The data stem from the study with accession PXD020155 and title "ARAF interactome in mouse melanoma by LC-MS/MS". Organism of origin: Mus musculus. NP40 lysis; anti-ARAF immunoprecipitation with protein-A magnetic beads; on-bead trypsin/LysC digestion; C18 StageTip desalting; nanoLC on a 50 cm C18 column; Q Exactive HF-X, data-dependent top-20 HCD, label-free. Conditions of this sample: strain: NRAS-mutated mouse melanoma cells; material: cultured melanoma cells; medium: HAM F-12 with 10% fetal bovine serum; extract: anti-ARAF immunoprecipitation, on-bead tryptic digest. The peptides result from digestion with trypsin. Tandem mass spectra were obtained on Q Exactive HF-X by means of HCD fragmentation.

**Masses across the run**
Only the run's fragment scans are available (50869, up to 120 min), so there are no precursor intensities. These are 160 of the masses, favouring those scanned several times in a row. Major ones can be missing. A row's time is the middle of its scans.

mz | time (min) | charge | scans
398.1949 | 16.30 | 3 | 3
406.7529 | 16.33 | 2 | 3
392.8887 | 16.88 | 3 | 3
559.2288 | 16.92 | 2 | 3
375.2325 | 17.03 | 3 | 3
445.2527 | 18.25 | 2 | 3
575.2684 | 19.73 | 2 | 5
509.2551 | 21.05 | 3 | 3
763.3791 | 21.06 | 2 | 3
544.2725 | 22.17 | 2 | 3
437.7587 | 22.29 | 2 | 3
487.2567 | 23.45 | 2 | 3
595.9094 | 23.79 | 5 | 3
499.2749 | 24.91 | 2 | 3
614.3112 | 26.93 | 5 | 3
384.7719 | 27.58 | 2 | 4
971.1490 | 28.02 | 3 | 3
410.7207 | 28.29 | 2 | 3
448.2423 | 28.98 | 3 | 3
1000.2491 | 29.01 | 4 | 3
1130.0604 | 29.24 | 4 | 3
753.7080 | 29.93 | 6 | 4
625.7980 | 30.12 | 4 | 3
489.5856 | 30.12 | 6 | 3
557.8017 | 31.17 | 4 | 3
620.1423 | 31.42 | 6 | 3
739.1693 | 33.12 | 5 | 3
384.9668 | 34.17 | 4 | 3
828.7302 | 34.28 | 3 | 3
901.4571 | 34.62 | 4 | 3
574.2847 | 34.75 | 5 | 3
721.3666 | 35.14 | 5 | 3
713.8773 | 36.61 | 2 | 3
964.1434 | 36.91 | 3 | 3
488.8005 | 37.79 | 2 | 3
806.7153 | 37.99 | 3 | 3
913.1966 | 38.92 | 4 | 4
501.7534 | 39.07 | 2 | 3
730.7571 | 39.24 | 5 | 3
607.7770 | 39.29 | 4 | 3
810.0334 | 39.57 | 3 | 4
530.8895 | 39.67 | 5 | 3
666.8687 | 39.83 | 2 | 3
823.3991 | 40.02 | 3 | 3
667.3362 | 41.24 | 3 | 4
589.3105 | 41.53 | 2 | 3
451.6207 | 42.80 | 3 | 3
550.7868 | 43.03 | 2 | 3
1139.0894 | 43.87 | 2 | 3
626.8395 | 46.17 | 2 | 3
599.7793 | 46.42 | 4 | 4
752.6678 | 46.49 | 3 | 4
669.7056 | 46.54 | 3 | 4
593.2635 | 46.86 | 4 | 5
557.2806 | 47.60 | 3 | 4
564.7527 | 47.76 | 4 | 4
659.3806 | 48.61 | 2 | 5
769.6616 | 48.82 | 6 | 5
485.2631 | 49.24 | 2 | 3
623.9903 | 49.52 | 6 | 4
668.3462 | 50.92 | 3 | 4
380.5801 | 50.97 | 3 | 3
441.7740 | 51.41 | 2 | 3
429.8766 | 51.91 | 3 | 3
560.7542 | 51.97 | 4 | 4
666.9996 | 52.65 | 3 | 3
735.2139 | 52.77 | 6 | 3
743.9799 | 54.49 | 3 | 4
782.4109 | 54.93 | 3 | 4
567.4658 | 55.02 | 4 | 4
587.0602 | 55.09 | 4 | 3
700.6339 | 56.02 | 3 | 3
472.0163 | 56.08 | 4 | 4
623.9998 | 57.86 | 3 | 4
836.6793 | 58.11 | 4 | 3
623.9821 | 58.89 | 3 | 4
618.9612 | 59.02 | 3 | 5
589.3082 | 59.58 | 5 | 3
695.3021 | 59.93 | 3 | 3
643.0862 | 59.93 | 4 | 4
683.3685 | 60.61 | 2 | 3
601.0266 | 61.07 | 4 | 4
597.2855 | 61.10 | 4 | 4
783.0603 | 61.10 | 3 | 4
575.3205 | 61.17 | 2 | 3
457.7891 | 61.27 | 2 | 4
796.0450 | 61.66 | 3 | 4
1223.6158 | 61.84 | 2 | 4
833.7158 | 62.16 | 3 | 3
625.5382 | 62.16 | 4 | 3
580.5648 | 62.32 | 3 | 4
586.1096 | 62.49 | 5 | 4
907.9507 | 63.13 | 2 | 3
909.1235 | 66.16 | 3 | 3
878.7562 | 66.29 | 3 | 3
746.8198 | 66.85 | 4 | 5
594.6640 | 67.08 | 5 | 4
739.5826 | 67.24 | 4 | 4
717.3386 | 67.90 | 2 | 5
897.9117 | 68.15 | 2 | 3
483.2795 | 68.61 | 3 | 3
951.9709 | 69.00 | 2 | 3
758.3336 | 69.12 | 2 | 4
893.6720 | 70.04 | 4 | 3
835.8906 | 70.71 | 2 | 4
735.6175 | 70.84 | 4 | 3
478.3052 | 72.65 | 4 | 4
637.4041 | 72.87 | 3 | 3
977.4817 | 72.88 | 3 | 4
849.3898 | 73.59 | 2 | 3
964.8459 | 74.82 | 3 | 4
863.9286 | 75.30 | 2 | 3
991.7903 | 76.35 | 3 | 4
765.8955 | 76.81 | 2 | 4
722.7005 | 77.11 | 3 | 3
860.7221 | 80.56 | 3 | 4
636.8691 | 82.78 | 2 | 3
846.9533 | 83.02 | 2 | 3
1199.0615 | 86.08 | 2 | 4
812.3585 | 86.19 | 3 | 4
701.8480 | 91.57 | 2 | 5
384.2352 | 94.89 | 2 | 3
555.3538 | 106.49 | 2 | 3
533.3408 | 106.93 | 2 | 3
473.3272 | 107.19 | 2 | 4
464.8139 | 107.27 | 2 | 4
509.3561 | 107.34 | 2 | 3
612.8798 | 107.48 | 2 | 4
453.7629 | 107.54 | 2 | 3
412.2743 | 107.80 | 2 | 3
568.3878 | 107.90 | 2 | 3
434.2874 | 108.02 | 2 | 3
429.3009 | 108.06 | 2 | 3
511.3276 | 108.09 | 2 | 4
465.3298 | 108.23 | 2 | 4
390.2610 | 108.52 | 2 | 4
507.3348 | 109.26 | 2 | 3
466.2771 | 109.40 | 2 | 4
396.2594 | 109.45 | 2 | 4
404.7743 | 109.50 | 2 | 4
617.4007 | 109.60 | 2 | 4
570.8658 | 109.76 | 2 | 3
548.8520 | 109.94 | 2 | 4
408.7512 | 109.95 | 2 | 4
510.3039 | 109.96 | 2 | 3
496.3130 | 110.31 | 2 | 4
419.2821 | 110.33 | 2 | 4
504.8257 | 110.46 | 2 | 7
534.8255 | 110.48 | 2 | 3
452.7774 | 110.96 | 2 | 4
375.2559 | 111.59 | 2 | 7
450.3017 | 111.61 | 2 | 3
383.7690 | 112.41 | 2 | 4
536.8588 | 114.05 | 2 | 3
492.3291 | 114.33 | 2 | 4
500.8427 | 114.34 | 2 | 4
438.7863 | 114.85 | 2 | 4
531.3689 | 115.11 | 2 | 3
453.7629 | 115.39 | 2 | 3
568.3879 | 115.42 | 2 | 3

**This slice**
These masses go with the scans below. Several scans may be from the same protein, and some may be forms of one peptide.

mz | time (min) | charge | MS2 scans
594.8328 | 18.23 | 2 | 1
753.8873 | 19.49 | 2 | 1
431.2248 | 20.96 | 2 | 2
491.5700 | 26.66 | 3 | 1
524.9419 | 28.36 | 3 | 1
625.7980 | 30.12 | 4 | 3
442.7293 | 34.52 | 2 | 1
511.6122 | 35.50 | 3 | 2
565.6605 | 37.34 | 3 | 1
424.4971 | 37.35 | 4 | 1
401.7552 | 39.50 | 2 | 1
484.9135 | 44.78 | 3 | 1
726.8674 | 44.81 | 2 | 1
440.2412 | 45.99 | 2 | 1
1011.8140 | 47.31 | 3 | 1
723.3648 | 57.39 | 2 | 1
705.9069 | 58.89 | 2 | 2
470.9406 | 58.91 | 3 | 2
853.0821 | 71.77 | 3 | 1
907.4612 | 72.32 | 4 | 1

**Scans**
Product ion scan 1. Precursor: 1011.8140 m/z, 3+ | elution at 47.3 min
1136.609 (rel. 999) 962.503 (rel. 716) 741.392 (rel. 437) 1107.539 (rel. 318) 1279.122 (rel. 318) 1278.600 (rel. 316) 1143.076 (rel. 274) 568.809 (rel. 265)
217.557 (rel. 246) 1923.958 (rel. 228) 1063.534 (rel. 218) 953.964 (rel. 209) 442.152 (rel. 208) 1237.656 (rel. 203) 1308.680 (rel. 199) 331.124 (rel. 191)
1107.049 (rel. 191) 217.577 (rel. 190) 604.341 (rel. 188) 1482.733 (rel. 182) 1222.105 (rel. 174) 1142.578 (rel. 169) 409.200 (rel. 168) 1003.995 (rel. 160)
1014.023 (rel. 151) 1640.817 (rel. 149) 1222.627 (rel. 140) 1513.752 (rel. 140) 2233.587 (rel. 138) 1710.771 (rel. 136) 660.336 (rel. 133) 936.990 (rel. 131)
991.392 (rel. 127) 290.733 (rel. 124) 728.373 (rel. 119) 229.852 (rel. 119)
Sequence: SSSSEGGGTASTTPSVASSSATPNAIHTLQSR - 0.90
Marked peaks: 331.124 -> b4-H2O+, 568.809 -> y10++, 604.341 -> y5+, 741.392 -> y6+, 953.964 -> y19-NH3++, 962.503 -> y19++, 991.392 -> b12-H2O+, 1003.995 -> y20-H2O++, 1063.534 -> y21++, 1107.049 -> y22++, 1136.609 -> y10+, 1142.578 -> y23++, 1143.076 -> y23++ iso1, 1237.656 -> y11+, 1278.600 -> y27++, 1308.680 -> y12+, 1482.733 -> y14+, 1640.817 -> y16+, 1923.958 -> y19+

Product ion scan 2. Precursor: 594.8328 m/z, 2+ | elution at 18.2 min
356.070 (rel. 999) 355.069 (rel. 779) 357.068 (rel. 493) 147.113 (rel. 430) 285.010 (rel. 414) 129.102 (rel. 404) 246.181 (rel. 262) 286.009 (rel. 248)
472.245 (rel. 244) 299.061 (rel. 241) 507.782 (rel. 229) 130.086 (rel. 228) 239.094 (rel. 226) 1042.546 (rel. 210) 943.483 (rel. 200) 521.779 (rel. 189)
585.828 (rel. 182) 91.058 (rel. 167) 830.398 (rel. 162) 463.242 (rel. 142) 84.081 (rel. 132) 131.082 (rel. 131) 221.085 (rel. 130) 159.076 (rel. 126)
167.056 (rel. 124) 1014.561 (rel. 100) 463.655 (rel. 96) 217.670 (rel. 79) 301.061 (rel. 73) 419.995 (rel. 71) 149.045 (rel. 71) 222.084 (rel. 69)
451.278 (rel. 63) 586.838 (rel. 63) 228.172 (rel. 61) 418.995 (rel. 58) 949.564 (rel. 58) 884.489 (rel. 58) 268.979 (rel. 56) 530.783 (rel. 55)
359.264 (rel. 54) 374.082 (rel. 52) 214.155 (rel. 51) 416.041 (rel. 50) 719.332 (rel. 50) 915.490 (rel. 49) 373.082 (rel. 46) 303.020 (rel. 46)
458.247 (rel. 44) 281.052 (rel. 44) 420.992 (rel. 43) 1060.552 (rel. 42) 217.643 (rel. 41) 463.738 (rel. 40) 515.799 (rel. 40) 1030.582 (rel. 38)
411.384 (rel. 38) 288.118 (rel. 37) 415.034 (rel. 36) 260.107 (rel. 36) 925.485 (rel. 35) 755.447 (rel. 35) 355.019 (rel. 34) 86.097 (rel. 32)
Sequence: SAEEREKLVK - 0.99
Marked peaks: 84.081 -> K-NH3 immonium, 86.097 -> L/I immonium, 129.102 -> y1-H2O+, 130.086 -> y1-NH3+, 131.082 -> a2+, 147.113 -> y1+, 159.076 -> b2+, 228.172 -> y2-H2O+, 246.181 -> y2+, 288.118 -> b3+, 359.264 -> y3+, 451.278 -> y7++, 463.242 -> b8-H2O++, 463.738 -> b8-NH3++, 472.245 -> b8++, 515.799 -> y8++, 521.779 -> b9++, 585.828 -> precursor-H2O++, 830.398 -> b7+, 915.490 -> a8+, 943.483 -> b8+, 1014.561 -> a9+, 1030.582 -> y8+, 1042.546 -> b9+

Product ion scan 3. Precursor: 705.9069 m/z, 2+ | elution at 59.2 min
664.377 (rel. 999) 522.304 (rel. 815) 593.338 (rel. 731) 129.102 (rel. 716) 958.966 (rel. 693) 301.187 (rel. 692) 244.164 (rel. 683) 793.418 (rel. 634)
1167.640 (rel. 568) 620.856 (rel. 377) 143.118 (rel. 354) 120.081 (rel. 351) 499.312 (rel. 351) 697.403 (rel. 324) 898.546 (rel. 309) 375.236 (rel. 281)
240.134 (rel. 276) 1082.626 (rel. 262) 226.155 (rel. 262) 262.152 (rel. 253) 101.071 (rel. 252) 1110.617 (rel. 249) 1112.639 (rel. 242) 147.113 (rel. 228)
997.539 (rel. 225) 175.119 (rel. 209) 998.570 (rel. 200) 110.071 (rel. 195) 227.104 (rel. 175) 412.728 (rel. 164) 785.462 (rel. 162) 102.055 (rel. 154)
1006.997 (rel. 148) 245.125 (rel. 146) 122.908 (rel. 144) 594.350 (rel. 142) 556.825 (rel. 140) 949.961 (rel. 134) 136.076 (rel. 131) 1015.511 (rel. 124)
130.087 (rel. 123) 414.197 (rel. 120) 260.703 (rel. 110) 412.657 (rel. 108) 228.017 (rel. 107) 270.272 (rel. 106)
Sequence: GLQDVLRTNLGPK - 0.99
Marked peaks: 101.071 -> Q immonium, 129.102 -> y1-H2O+, 130.087 -> y1-NH3+, 143.118 -> a2+, 147.113 -> y1+, 226.155 -> y2-H2O+, 244.164 -> y2+, 301.187 -> y3+, 414.197 -> b4+, 499.312 -> y9++, 556.825 -> y10++, 620.856 -> y11++, 785.462 -> y7+, 898.546 -> y8+, 997.539 -> b9+, 1082.626 -> a10+, 1110.617 -> b10+, 1112.639 -> y10+, 1167.640 -> b11+
Probable second peptide in the scan: KEKPELAEPSHLNGPSSDLEAAFLSR (4+), giving 175.119 -> y1+, 262.152 -> y2+, 375.236 -> y3+, 522.304 -> y4+, 593.338 -> y5+, 664.377 -> y6+, 793.418 -> y7+

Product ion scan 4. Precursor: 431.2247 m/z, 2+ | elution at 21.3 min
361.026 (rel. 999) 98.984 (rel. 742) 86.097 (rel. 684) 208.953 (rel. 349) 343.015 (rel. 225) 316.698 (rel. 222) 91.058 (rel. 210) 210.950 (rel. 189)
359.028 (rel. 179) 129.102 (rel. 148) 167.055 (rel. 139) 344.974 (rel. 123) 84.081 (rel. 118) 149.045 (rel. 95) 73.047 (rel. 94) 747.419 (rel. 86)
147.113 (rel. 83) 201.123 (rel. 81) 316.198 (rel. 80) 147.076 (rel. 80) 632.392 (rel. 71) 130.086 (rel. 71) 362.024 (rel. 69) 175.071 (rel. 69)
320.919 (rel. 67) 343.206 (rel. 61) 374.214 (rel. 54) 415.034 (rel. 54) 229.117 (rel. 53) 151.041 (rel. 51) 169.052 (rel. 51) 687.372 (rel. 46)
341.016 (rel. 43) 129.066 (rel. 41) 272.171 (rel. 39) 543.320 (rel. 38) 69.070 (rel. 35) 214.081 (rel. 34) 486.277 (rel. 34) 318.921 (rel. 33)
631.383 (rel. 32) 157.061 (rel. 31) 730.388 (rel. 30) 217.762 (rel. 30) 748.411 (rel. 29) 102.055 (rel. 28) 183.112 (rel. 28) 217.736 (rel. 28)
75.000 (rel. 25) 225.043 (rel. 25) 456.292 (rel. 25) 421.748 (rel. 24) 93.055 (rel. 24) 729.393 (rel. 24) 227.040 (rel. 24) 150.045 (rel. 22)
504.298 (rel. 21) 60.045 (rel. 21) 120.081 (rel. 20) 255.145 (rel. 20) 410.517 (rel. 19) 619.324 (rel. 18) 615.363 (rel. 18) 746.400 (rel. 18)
Sequence: SSGSSLAPR - 0.99
Marked peaks: 60.045 -> a1+, 86.097 -> L/I immonium, 147.076 -> a2+, 157.061 -> b2-H2O+, 175.071 -> b2+, 214.081 -> b3-H2O+, 255.145 -> y2-NH3+, 272.171 -> y2+, 343.206 -> y3+, 456.292 -> y4+, 543.320 -> y5+, 687.372 -> y7+

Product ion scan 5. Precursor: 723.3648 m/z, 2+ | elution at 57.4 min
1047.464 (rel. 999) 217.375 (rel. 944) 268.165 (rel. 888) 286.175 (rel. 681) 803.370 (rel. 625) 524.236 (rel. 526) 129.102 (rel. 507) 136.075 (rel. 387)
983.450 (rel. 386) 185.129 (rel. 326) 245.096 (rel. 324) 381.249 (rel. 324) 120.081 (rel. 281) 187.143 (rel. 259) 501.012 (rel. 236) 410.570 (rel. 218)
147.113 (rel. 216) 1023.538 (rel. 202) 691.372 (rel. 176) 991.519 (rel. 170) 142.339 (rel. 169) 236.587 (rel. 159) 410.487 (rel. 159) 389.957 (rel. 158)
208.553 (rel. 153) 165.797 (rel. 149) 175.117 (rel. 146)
Sequence: LATLPM(ox)PDDSLEK - 0.90
Marked peaks: 129.102 -> y1-H2O+, 147.113 -> y1+, 185.129 -> b2+, 245.096 -> int PM(ox), 268.165 -> b3-H2O+, 286.175 -> b3+, 381.249 -> b4-H2O+, 524.236 -> y9++, 803.370 -> y7+, 1047.464 -> y9+

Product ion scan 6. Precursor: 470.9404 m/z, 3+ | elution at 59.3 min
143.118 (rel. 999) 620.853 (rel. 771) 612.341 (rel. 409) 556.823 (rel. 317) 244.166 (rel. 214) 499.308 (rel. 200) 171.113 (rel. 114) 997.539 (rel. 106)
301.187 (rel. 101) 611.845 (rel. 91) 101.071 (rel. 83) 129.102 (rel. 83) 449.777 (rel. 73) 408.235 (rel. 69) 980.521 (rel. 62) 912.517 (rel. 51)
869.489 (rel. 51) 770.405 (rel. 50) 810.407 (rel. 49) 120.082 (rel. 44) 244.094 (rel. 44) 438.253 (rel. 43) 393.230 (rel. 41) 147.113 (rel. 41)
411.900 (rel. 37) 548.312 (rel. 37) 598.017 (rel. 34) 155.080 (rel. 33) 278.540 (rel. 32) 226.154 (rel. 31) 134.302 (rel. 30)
Same neutral mass as scan 3, at another charge and at about the same time. Recurring here: scan 3's b9+, y1+, y2+, y3+, y9++, y10++ and y11++.
Sequence: GLQDVLRTNLGPK - 0.99
Marked peaks: 101.071 -> Q immonium, 129.102 -> y1-H2O+, 143.118 -> a2+, 147.113 -> y1+, 155.080 -> int GP, 171.113 -> b2+, 226.154 -> y2-H2O+, 244.094 -> int QD, 244.166 -> y2+, 301.187 -> y3+, 393.230 -> y7++, 449.777 -> y8++, 499.308 -> y9++, 548.312 -> y10-NH3++, 556.823 -> y10++, 611.845 -> y11-H2O++, 612.341 -> y6-NH3+, 620.853 -> y11++, 980.521 -> b9-NH3+, 997.539 -> b9+

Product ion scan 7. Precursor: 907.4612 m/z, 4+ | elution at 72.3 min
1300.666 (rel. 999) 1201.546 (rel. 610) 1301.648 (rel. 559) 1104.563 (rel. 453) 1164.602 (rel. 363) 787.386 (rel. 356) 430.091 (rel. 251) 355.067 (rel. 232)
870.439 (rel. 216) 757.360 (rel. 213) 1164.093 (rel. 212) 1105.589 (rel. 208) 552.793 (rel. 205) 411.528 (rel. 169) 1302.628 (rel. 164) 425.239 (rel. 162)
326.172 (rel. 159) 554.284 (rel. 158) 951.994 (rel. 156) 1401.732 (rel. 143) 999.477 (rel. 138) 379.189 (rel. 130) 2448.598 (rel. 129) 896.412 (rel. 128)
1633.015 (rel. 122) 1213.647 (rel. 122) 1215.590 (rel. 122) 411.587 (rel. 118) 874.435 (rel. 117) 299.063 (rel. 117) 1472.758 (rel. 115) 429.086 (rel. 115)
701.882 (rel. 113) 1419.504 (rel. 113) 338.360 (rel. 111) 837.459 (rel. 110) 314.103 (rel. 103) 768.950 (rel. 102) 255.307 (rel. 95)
Sequence: RQQENTIESDVPIDVETVTATPVPLYDNQKAR - 0.90
Marked peaks: 326.172 -> int PID, 379.189 -> b6++, 425.239 -> int DVPI, 552.793 -> y9++, 757.360 -> b6+, 870.439 -> b7+, 951.994 -> y17++, 999.477 -> b8+, 1104.563 -> y9+, 1164.093 -> b21++, 1164.602 -> b21++ iso1, 1201.546 -> b10+, 1213.647 -> y22++, 1301.648 -> b24-H2O++, 1401.732 -> y12+, 1472.758 -> y13+

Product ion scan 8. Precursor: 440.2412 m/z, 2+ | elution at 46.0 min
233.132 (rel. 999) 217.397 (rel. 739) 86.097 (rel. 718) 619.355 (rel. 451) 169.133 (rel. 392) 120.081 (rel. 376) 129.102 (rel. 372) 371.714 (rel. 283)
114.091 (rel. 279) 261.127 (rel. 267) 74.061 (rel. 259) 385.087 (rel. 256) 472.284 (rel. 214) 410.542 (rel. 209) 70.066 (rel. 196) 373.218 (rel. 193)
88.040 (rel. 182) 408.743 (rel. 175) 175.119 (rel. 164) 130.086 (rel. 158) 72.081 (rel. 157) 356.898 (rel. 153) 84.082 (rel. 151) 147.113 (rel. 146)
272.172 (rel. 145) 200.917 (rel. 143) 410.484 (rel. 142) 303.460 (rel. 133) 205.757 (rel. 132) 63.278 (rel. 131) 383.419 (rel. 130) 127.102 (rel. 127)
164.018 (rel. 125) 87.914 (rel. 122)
Sequence: M(ox)LFVTPR - 0.99
Marked peaks: 70.066 -> P immonium, 72.081 -> V immonium, 74.061 -> T immonium, 86.097 -> L/I immonium, 120.081 -> F immonium, 175.119 -> y1+, 233.132 -> a2+, 261.127 -> b2+, 272.172 -> y2+, 373.218 -> y3+, 472.284 -> y4+, 619.355 -> y5+

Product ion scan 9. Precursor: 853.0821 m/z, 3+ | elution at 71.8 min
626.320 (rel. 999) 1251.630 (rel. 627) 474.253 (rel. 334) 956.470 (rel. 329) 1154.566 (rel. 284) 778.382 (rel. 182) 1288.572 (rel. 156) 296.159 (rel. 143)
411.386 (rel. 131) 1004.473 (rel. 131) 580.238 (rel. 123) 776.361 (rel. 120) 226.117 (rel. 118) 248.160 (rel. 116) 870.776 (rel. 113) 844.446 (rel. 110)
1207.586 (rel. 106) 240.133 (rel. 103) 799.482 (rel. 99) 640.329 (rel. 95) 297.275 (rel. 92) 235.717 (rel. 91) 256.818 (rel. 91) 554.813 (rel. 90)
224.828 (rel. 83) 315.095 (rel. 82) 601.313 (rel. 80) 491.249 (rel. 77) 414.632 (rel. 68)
Sequence: GSEPATYM(ox)PVSVAPPTPAWQPETK - 0.60; or anything else - 0.40
Marked peaks: 226.117 -> int QP, 248.160 -> y2+, 296.159 -> int PPT, 474.253 -> y4+, 580.238 -> int PATYM(ox), 626.320 -> y11++, 844.446 -> y16-NH3++, 956.470 -> y8+, 1154.566 -> y10+, 1251.630 -> y11+, 1288.572 -> b13-H2O+

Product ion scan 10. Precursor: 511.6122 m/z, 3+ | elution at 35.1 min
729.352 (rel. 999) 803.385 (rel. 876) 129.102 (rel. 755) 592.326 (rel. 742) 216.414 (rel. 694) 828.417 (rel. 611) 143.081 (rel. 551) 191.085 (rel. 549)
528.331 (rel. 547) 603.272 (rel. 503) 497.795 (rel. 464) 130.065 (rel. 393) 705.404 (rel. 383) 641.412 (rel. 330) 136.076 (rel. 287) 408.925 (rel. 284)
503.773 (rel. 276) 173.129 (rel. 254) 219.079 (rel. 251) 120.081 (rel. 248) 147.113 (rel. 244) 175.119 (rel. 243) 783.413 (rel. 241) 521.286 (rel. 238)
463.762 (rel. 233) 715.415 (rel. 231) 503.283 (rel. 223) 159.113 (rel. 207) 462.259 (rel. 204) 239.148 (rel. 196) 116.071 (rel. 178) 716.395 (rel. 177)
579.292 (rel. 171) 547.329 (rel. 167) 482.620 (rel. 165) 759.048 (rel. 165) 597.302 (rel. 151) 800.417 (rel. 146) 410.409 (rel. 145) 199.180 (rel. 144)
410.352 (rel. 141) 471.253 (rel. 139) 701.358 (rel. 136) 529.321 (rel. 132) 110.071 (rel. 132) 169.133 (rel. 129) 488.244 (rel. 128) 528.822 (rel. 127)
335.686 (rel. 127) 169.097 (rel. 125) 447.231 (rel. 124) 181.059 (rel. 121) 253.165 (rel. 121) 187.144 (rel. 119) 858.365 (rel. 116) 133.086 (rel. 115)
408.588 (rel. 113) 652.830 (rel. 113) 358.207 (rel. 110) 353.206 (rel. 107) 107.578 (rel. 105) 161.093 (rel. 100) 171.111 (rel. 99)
Sequence: REELSNVLAAM(ox)RK - 0.99
Marked peaks: 129.102 -> y1-H2O+, 147.113 -> y1+, 353.206 -> y6++, 462.259 -> b8-H2O++, 471.253 -> b8++, 503.283 -> y9++, 521.286 -> y4+, 592.326 -> y5+, 597.302 -> b5-H2O+, 641.412 -> y6-CH4SO+, 701.358 -> a6+, 705.404 -> y6+, 729.352 -> b6+, 828.417 -> b7+

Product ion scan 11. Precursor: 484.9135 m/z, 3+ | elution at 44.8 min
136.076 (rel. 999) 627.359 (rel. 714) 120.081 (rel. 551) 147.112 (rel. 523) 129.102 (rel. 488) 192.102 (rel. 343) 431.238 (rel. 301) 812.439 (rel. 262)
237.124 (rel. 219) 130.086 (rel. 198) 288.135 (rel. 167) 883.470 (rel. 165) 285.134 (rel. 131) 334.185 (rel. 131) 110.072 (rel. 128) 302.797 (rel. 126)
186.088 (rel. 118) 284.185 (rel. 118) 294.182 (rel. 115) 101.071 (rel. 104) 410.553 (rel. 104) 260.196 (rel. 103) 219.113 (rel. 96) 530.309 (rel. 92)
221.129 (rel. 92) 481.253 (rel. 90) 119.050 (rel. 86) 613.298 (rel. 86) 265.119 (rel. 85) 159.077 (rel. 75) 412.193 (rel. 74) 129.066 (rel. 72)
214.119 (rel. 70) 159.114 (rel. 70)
Sequence: YTGTFAGQPVHFK - 0.99
Marked peaks: 101.071 -> Q immonium, 110.072 -> H immonium, 120.081 -> F immonium, 129.066 -> int AG, 129.102 -> y1-H2O+, 130.086 -> y1-NH3+, 136.076 -> Y immonium, 147.112 -> y1+, 159.077 -> int TG, 186.088 -> int GQ, 219.113 -> int FA, 237.124 -> a2+, 265.119 -> b2+, 285.134 -> int HF, 294.182 -> y2+, 334.185 -> int PVH, 431.238 -> y3+, 481.253 -> int PVHF, 530.309 -> y4+, 627.359 -> y5+, 812.439 -> y7+, 883.470 -> y8+

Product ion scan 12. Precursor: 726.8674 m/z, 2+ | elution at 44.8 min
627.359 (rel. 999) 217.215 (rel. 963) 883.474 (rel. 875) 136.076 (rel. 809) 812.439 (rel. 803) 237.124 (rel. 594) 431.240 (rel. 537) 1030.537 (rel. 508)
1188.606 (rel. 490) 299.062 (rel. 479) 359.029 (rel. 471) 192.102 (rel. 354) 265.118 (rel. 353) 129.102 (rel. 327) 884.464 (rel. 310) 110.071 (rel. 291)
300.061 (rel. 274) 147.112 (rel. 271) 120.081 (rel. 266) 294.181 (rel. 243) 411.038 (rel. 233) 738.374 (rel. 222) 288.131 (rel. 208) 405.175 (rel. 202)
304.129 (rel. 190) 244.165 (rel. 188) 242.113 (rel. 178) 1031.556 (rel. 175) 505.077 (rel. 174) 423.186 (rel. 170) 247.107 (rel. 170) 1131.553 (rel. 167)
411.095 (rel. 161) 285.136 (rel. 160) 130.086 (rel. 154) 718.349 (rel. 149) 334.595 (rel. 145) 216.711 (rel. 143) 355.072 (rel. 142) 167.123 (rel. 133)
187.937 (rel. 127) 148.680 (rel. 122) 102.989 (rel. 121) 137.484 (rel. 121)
Same neutral mass as scan 11, in a different charge state and at about the same time. Recurring here: that scan's b2+, y1+, y2+, y3+, y5+, y7+ and y8+.
Sequence: YTGTFAGQPVHFK - 0.99
Marked peaks: 110.071 -> H immonium, 120.081 -> F immonium, 129.102 -> y1-H2O+, 130.086 -> y1-NH3+, 136.076 -> Y immonium, 147.112 -> y1+, 237.124 -> a2+, 247.107 -> b2-H2O+, 265.118 -> b2+, 285.136 -> int HF, 294.181 -> y2+, 304.129 -> b3-H2O+, 405.175 -> b4-H2O+, 423.186 -> b4+, 431.240 -> y3+, 627.359 -> y5+, 718.349 -> precursor-NH3++, 812.439 -> y7+, 883.474 -> y8+, 1030.537 -> y9+, 1188.606 -> y11+

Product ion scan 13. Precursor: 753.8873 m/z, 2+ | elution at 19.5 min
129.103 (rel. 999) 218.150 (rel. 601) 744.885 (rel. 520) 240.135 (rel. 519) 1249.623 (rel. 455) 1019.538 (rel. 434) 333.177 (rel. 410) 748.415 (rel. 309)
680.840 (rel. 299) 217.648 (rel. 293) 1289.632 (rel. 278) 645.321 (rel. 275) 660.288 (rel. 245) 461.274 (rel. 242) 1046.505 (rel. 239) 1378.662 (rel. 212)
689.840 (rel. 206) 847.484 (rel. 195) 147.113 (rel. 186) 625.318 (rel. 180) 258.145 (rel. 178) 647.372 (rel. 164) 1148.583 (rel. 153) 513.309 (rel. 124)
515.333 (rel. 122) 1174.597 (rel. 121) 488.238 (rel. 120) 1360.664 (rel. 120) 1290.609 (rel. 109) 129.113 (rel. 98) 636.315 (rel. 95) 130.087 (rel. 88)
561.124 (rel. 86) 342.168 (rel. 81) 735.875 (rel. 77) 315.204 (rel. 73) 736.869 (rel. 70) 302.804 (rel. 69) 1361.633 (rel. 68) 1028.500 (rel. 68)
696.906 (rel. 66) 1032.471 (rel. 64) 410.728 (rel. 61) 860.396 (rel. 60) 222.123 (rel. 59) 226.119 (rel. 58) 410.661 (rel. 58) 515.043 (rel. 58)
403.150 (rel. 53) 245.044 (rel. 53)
Sequence: KETEGDVTSVKDAK - 0.99
Marked peaks: 129.103 -> y1-H2O+, 130.087 -> y1-NH3+, 147.113 -> y1+, 218.150 -> y2+, 240.135 -> b2-H2O+, 258.145 -> b2+, 315.204 -> int SVK, 333.177 -> y3+, 342.168 -> b3-NH3+, 403.150 -> int TEGD, 461.274 -> y4+, 488.238 -> b4+, 625.318 -> y12++, 636.315 -> b12-H2O++, 645.321 -> b12++, 647.372 -> y6+, 660.288 -> b6+, 680.840 -> b13++, 689.840 -> y13++, 744.885 -> precursor-H2O++, 748.415 -> y7+, 847.484 -> y8+, 860.396 -> b8+, 1019.538 -> y10+, 1028.500 -> b10-H2O+, 1046.505 -> b10+, 1148.583 -> y11+, 1174.597 -> b11+, 1249.623 -> y12+, 1289.632 -> b12+, 1360.664 -> b13+, 1361.633 -> y13-NH3+, 1378.662 -> y13+

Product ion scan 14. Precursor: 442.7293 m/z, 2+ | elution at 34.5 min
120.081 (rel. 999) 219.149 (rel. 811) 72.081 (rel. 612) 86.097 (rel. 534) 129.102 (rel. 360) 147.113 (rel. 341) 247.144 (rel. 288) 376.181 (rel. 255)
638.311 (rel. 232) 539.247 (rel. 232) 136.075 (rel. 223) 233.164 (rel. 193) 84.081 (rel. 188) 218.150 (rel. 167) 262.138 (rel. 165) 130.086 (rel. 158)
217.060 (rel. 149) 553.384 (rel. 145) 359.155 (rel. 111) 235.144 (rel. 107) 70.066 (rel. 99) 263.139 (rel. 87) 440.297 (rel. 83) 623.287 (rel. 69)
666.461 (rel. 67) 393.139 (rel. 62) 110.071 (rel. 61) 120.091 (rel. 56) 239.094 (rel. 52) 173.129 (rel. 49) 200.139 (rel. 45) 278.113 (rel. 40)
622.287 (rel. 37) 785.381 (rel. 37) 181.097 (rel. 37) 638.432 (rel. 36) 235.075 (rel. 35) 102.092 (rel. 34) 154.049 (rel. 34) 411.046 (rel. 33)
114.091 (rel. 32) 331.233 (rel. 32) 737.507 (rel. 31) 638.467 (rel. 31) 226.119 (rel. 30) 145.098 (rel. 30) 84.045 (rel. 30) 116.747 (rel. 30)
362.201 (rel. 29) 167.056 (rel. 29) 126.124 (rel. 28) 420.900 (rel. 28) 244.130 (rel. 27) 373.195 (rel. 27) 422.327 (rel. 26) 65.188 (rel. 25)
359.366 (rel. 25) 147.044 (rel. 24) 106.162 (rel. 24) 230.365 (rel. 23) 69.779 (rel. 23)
Sequence: VFVYNDK - 0.99
Marked peaks: 72.081 -> V immonium, 84.081 -> K-NH3 immonium, 120.081 -> F immonium, 129.102 -> y1-H2O+, 130.086 -> y1-NH3+, 136.075 -> Y immonium, 147.113 -> y1+, 219.149 -> a2+, 235.144 -> int VY-CO, 244.130 -> y2-H2O+, 247.144 -> b2+, 262.138 -> y2+, 263.139 -> int VY, 278.113 -> int YN, 359.155 -> y3-NH3+, 376.181 -> y3+, 393.139 -> int YND, 539.247 -> y4+, 638.311 -> y5+, 785.381 -> y6+

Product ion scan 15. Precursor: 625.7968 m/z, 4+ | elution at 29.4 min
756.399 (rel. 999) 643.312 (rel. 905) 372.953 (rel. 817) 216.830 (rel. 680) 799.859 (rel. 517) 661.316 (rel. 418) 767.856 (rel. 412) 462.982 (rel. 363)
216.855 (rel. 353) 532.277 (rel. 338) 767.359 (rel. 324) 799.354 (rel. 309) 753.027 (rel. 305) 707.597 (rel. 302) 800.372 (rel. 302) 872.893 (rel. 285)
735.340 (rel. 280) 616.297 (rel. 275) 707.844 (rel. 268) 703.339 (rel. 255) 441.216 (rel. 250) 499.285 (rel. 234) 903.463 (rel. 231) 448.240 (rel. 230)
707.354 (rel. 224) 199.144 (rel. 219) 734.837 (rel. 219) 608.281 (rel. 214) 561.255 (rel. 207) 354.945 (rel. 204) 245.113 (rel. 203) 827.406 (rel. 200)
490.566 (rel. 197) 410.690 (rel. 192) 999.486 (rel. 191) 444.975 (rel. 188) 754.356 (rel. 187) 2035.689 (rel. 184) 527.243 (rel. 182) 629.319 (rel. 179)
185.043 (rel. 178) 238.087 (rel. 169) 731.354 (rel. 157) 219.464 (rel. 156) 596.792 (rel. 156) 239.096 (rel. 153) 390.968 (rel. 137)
Sequence: unassigned

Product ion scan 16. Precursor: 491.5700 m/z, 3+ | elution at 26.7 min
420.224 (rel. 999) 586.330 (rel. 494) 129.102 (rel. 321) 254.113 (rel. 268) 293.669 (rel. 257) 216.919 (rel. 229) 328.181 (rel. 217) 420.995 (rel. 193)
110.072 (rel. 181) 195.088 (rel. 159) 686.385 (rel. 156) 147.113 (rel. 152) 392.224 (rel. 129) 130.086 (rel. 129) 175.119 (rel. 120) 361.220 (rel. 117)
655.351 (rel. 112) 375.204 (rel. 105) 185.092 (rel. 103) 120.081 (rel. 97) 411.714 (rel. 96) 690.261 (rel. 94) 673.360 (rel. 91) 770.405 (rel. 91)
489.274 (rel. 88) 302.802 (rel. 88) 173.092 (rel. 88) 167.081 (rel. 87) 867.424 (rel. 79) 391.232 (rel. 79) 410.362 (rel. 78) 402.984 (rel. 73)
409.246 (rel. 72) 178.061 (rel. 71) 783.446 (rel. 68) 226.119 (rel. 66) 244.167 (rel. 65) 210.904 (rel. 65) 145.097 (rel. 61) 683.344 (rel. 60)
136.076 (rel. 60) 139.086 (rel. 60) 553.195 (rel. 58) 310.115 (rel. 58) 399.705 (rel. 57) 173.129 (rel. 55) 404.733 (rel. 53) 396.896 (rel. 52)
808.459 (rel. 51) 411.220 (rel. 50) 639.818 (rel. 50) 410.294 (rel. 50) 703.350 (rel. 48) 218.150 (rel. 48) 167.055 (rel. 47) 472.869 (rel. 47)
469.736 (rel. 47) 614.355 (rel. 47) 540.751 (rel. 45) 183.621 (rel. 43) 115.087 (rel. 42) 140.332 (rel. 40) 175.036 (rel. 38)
Sequence: GHDAGDHPPITPMK - 0.99
Marked peaks: 110.072 -> H immonium, 129.102 -> y1-H2O+, 130.086 -> y1-NH3+, 147.113 -> y1+, 195.088 -> b2+, 310.115 -> b3+, 375.204 -> y3+, 392.224 -> y7++, 540.751 -> b11-H2O++, 553.195 -> b6+, 639.818 -> y12++, 686.385 -> y6+, 690.261 -> b7+, 783.446 -> y7+

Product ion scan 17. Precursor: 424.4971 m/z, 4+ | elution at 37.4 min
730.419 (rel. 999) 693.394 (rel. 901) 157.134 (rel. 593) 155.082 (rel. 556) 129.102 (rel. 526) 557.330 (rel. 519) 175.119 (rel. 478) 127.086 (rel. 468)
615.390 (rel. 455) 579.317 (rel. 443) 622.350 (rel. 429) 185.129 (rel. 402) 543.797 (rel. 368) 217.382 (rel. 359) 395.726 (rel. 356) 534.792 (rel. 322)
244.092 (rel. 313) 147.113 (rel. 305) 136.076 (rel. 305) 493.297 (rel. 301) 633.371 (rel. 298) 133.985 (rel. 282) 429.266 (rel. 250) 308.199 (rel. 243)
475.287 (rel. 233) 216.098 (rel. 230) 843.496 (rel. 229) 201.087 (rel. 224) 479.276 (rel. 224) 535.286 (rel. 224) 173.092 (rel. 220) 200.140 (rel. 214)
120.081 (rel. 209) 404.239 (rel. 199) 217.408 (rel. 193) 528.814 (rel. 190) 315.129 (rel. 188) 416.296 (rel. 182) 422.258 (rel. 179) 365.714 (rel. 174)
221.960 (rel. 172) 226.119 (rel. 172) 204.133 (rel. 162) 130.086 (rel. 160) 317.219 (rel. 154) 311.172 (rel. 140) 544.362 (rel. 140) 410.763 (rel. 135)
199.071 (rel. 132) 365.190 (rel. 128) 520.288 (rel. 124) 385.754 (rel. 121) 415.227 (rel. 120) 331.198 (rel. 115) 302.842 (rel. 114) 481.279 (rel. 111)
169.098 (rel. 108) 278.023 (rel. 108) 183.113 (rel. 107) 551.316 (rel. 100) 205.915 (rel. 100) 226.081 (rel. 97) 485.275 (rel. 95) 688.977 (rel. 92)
Sequence: TKTPGPGAQSALRALAR - 0.90
Marked peaks: 175.119 -> y1+, 311.172 -> b7-H2O++, 331.198 -> b3+, 385.754 -> y7++, 404.239 -> y12+++, 429.266 -> y8++, 485.275 -> b5+, 493.297 -> y9++, 528.814 -> y10++, 557.330 -> y11++

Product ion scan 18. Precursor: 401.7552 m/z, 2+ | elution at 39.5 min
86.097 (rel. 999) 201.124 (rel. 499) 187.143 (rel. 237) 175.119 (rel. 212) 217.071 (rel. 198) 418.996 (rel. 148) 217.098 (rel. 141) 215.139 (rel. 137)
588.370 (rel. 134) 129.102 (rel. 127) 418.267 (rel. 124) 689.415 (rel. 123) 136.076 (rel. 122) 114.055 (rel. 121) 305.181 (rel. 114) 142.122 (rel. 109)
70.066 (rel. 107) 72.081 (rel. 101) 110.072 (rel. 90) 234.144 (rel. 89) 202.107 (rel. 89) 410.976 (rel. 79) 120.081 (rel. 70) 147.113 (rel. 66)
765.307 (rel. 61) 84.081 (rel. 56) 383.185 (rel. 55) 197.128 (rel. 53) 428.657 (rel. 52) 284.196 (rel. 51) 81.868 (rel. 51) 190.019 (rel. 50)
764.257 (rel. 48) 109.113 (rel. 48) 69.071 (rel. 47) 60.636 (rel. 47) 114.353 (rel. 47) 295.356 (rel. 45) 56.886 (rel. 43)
Sequence: ITGLLASK - 0.99
Marked peaks: 84.081 -> K-NH3 immonium, 86.097 -> L/I immonium, 129.102 -> y1-H2O+, 147.113 -> y1+, 187.143 -> a2+, 197.128 -> b2-H2O+, 201.124 -> y4-NH3++, 215.139 -> b2+, 234.144 -> y2+, 284.196 -> int GLL, 305.181 -> y3+, 418.267 -> y4+, 588.370 -> y6+, 689.415 -> y7+

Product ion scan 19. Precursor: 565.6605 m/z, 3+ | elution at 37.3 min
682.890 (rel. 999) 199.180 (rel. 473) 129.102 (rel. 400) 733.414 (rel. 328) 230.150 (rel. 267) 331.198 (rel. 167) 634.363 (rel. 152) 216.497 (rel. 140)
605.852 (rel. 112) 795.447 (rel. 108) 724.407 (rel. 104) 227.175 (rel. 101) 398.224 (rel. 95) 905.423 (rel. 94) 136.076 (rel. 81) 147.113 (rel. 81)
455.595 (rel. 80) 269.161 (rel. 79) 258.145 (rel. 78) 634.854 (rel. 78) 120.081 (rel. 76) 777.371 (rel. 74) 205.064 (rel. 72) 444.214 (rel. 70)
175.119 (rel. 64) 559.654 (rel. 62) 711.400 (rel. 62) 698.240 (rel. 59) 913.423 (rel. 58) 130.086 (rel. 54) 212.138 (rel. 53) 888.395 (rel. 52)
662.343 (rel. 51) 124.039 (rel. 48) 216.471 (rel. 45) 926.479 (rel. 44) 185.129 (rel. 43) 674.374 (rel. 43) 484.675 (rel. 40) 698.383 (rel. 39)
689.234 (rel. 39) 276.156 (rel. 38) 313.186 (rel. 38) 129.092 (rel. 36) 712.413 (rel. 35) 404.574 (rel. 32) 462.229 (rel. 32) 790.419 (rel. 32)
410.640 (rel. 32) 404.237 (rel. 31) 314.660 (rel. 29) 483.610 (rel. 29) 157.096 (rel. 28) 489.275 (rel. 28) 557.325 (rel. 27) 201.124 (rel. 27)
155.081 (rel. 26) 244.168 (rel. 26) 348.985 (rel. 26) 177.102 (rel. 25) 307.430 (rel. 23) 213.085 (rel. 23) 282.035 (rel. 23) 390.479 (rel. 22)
Same neutral mass as scan 17, in a different charge state and at about the same time. The peaks in common include that scan's b3+, y1+ and y11++.
Sequence: TKTPGPGAQSALRALAR - 0.90
Marked peaks: 155.081 -> int PG, 157.096 -> b3-H2O++, 175.119 -> y1+, 185.129 -> int AL, 212.138 -> b2-H2O+, 230.150 -> b2+, 313.186 -> b3-H2O+, 331.198 -> b3+, 455.595 -> y14+++, 489.275 -> y15+++, 557.325 -> y11++, 559.654 -> precursor-H2O+++, 605.852 -> y12++, 634.363 -> y13++, 674.374 -> y14-NH3++, 682.890 -> y14++, 724.407 -> y15-H2O++, 733.414 -> y15++

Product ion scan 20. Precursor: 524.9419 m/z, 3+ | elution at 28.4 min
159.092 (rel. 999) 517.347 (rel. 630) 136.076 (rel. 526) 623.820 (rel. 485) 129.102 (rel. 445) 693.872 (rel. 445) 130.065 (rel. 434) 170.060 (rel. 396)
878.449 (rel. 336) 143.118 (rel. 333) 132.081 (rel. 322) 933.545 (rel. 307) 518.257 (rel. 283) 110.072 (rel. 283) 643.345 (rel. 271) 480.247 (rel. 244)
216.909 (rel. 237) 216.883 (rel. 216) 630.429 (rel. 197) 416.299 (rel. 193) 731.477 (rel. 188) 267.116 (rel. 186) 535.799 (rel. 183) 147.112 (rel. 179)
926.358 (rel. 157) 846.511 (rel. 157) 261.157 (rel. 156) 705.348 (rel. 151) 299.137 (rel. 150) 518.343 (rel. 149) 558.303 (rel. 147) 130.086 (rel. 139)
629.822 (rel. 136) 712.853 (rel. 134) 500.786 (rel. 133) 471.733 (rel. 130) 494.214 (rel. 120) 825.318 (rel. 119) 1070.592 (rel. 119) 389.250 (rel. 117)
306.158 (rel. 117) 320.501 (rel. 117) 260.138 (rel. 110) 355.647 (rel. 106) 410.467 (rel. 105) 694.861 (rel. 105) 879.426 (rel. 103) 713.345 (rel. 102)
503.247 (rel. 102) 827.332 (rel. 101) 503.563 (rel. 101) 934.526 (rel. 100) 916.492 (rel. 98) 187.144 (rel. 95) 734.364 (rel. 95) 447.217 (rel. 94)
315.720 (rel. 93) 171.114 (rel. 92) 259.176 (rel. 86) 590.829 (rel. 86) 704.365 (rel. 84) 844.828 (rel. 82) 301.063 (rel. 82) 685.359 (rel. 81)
Sequence: WTSQHSDTLTLRK - 0.99
Marked peaks: 110.072 -> H immonium, 129.102 -> y1-H2O+, 130.086 -> y1-NH3+, 147.112 -> y1+, 159.092 -> W immonium, 259.176 -> y4++, 260.138 -> a2+, 315.720 -> y5++, 355.647 -> b6-NH3++, 416.299 -> y3+, 517.347 -> y4+, 535.799 -> y9++, 590.829 -> y10-H2O++, 630.429 -> y5+, 643.345 -> y11++, 685.359 -> y12-NH3++, 693.872 -> y12++, 705.348 -> b12-NH3++, 731.477 -> y6+, 825.318 -> b7-NH3+, 846.511 -> y7+, 916.492 -> y8-NH3+, 926.358 -> b8-NH3+, 933.545 -> y8+, 1070.592 -> y9+

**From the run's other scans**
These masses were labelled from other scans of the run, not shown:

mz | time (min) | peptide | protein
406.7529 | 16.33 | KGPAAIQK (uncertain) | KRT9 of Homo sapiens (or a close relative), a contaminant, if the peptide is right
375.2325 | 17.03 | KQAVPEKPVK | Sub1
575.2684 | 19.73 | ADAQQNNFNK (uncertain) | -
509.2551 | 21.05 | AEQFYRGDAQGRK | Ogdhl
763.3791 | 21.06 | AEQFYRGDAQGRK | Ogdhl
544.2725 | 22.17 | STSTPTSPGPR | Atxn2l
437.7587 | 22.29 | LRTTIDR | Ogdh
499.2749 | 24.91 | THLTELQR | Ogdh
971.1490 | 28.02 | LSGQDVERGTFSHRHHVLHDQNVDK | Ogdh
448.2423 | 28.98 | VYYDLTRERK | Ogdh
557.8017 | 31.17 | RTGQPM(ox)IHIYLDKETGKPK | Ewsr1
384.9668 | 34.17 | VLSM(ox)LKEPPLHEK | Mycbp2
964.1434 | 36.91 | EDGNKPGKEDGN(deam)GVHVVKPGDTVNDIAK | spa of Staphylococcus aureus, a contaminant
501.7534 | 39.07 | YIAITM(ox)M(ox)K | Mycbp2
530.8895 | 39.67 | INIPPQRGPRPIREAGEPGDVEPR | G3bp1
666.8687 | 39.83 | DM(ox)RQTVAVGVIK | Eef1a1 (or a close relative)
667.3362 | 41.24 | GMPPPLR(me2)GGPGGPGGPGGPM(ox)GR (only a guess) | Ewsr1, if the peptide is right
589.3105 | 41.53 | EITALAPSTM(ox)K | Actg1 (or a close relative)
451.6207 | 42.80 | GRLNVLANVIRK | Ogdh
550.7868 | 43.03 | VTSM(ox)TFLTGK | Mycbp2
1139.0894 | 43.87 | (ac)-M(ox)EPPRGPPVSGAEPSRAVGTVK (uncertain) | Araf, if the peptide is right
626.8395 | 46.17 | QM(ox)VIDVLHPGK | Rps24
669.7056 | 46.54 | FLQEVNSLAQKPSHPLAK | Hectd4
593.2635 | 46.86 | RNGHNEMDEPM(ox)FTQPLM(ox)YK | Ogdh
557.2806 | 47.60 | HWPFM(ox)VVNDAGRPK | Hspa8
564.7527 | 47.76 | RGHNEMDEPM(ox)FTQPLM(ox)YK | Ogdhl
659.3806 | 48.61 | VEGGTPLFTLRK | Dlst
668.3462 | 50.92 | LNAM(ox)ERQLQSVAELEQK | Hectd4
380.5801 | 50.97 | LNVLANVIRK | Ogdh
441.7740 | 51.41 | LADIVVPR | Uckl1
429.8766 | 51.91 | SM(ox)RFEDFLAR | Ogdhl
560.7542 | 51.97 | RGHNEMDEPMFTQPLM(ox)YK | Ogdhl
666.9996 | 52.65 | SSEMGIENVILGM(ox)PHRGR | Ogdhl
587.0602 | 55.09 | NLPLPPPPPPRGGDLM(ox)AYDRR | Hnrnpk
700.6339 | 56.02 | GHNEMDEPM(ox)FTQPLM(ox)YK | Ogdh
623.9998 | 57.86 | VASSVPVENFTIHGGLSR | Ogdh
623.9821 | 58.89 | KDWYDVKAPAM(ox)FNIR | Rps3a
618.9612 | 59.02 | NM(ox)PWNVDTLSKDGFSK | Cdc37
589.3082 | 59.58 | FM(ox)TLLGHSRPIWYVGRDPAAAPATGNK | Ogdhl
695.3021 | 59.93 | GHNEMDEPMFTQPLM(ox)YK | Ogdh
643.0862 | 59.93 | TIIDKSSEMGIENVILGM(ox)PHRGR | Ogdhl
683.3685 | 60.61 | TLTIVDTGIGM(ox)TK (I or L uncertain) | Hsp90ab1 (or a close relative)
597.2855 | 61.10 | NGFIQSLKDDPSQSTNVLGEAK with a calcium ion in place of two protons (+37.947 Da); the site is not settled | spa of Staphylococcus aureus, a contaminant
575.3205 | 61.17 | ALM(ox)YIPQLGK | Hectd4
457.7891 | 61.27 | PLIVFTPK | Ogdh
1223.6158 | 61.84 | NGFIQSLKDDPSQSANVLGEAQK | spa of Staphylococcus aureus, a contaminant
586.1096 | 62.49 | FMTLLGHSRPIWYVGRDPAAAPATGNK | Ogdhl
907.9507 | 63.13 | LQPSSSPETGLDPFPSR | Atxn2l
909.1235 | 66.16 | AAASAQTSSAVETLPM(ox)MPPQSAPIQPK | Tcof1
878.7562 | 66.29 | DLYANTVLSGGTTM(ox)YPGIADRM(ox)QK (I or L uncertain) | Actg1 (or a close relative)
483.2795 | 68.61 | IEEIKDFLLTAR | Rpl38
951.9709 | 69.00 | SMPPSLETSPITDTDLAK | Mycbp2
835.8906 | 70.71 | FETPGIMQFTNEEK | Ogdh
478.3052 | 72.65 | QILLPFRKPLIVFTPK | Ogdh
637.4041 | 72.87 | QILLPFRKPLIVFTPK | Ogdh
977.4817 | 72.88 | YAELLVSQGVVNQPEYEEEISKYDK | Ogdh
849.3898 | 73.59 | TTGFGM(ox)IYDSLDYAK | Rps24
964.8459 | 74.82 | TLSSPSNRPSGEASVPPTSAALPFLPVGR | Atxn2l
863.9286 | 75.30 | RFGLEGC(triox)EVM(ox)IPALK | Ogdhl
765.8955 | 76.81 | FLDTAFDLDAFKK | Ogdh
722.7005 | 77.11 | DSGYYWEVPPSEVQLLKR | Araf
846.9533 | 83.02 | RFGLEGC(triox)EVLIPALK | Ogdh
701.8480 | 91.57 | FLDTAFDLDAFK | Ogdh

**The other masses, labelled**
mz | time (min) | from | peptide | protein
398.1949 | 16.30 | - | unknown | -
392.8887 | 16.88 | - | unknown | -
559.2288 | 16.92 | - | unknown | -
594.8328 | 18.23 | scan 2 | SAEEREKLVK | Cct6a
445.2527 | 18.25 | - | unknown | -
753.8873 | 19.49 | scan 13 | KETEGDVTSVKDAK | Cct8
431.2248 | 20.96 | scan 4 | SSGSSLAPR | Phf20l1
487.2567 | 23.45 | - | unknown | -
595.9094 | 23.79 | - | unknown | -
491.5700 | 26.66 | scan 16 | GHDAGDHPPITPMK | Top3b
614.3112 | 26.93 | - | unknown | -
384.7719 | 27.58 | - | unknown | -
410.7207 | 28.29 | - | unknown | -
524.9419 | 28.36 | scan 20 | WTSQHSDTLTLRK | Larp1
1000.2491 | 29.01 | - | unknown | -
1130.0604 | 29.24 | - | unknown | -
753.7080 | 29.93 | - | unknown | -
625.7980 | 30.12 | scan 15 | unknown | -
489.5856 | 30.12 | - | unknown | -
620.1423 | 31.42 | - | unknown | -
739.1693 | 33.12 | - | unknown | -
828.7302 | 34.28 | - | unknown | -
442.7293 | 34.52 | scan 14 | VFVYNDK | Phf20l1
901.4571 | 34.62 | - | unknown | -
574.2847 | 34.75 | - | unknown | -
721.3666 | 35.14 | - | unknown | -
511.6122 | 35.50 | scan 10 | REELSNVLAAM(ox)RK | Rpl36
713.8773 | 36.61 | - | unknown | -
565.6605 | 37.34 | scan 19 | TKTPGPGAQSALRALAR | Rps14
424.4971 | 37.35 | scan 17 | TKTPGPGAQSALRALAR | Rps14
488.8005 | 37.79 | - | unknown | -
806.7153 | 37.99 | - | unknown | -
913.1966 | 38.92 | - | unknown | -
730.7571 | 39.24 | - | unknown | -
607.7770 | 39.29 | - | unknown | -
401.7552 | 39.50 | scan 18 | ITGLLASK | Phf20l1
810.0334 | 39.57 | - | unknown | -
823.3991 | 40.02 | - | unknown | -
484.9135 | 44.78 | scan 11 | YTGTFAGQPVHFK | Top3b
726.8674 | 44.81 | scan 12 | YTGTFAGQPVHFK | Top3b
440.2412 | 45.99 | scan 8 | M(ox)LFVTPR | Kansl3
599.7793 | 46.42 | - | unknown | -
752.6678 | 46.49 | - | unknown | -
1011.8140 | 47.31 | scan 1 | SSSSEGGGTASTTPSVASSSATPNAIHTLQSR | Kansl3
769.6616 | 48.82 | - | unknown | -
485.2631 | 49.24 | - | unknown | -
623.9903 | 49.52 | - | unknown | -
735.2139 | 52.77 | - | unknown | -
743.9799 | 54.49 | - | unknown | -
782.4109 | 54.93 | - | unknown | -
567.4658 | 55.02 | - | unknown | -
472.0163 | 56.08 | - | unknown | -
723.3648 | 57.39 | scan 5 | LATLPM(ox)PDDSLEK | Phf20l1
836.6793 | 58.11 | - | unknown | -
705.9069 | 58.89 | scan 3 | GLQDVLRTNLGPK | Cct6a
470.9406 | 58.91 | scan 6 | GLQDVLRTNLGPK | Cct6a
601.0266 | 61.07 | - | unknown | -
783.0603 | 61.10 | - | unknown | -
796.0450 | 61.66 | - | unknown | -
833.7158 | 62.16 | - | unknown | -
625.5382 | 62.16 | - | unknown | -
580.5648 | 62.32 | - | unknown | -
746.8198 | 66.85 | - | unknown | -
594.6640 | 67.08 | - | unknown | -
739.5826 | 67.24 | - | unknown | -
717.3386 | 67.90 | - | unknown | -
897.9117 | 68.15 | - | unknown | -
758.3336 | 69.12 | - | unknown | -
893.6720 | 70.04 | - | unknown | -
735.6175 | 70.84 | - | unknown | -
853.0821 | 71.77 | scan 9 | GSEPATYM(ox)PVSVAPPTPAWQPETK (uncertain) | Larp1, if the peptide is right
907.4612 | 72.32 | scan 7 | RQQENTIESDVPIDVETVTATPVPLYDNQKAR | Kansl3
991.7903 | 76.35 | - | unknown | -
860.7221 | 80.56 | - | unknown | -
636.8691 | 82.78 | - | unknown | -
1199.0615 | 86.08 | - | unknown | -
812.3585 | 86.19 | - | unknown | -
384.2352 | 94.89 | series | likely a PEG-type polymer or detergent, one of a series with steps of C2H4O | -
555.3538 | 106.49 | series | likely a PEG-type polymer or detergent, one of a series with steps of C2H4O | -
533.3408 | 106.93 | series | likely a PEG-type polymer or detergent, one of a series with steps of C2H4O | -
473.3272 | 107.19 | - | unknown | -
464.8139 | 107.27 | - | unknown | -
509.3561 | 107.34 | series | likely a PEG-type polymer or detergent, one of a series with steps of C2H4O | -
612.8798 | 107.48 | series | likely a PEG-type polymer or detergent, one of a series with steps of C2H4O | -
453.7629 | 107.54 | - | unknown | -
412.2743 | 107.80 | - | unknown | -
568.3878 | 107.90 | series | likely a PEG-type polymer or detergent, one of a series with steps of C2H4O | -
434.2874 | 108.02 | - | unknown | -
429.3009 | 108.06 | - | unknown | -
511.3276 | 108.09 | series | likely a PEG-type polymer or detergent, one of a series with steps of C2H4O | -
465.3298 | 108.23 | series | likely a PEG-type polymer or detergent, one of a series with steps of C2H4O | -
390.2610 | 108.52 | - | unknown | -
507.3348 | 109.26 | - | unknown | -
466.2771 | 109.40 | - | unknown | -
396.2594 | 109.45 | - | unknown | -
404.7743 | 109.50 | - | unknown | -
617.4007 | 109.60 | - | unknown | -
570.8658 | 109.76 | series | likely a PEG-type polymer or detergent, one of a series with steps of C2H4O | -
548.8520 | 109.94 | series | likely a PEG-type polymer or detergent, one of a series with steps of C2H4O | -
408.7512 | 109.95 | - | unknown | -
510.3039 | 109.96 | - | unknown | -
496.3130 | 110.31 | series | likely a PEG-type polymer or detergent, one of a series with steps of C2H4O | -
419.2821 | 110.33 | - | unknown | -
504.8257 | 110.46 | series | likely a PEG-type polymer or detergent, one of a series with steps of C2H4O | -
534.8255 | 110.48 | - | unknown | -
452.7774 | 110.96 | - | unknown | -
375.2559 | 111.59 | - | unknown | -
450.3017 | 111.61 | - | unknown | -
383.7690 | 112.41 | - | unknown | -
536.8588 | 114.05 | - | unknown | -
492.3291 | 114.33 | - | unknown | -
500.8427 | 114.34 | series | likely a PEG-type polymer or detergent, one of a series with steps of C2H4O | -
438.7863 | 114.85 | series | likely a PEG-type polymer or detergent, one of a series with steps of C2H4O | -
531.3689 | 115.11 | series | likely a PEG-type polymer or detergent, one of a series with steps of C2H4O | -
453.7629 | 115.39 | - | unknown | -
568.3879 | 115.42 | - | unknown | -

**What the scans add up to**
- Scans 1, 7 and 8: 3 peptides of KAT8 regulatory NSL complex subunit 3 (Kansl3, A2RSY1). These scans cover residues 59-97 and 699-730 of its 903 residues.
- Scans 2, 3 and 6: 2 peptides of T-complex protein 1 subunit zeta (Cct6a, P80317). These scans cover residues 29-41 and 252-261 of its 531 residues.
- Scans 4, 5, 14 and 18: 4 peptides of PHD finger protein 20-like protein 1 (Phf20l1, Q8CCJ9). These scans cover residues 281-288, 417-429, 604-612 and 920-926 of its 1013 residues.
- Scans 11, 12 and 16: 2 peptides of DNA topoisomerase 3-beta-1 (Top3b, Q9Z321). These scans cover residues 41-53 and 381-394 of its 862 residues.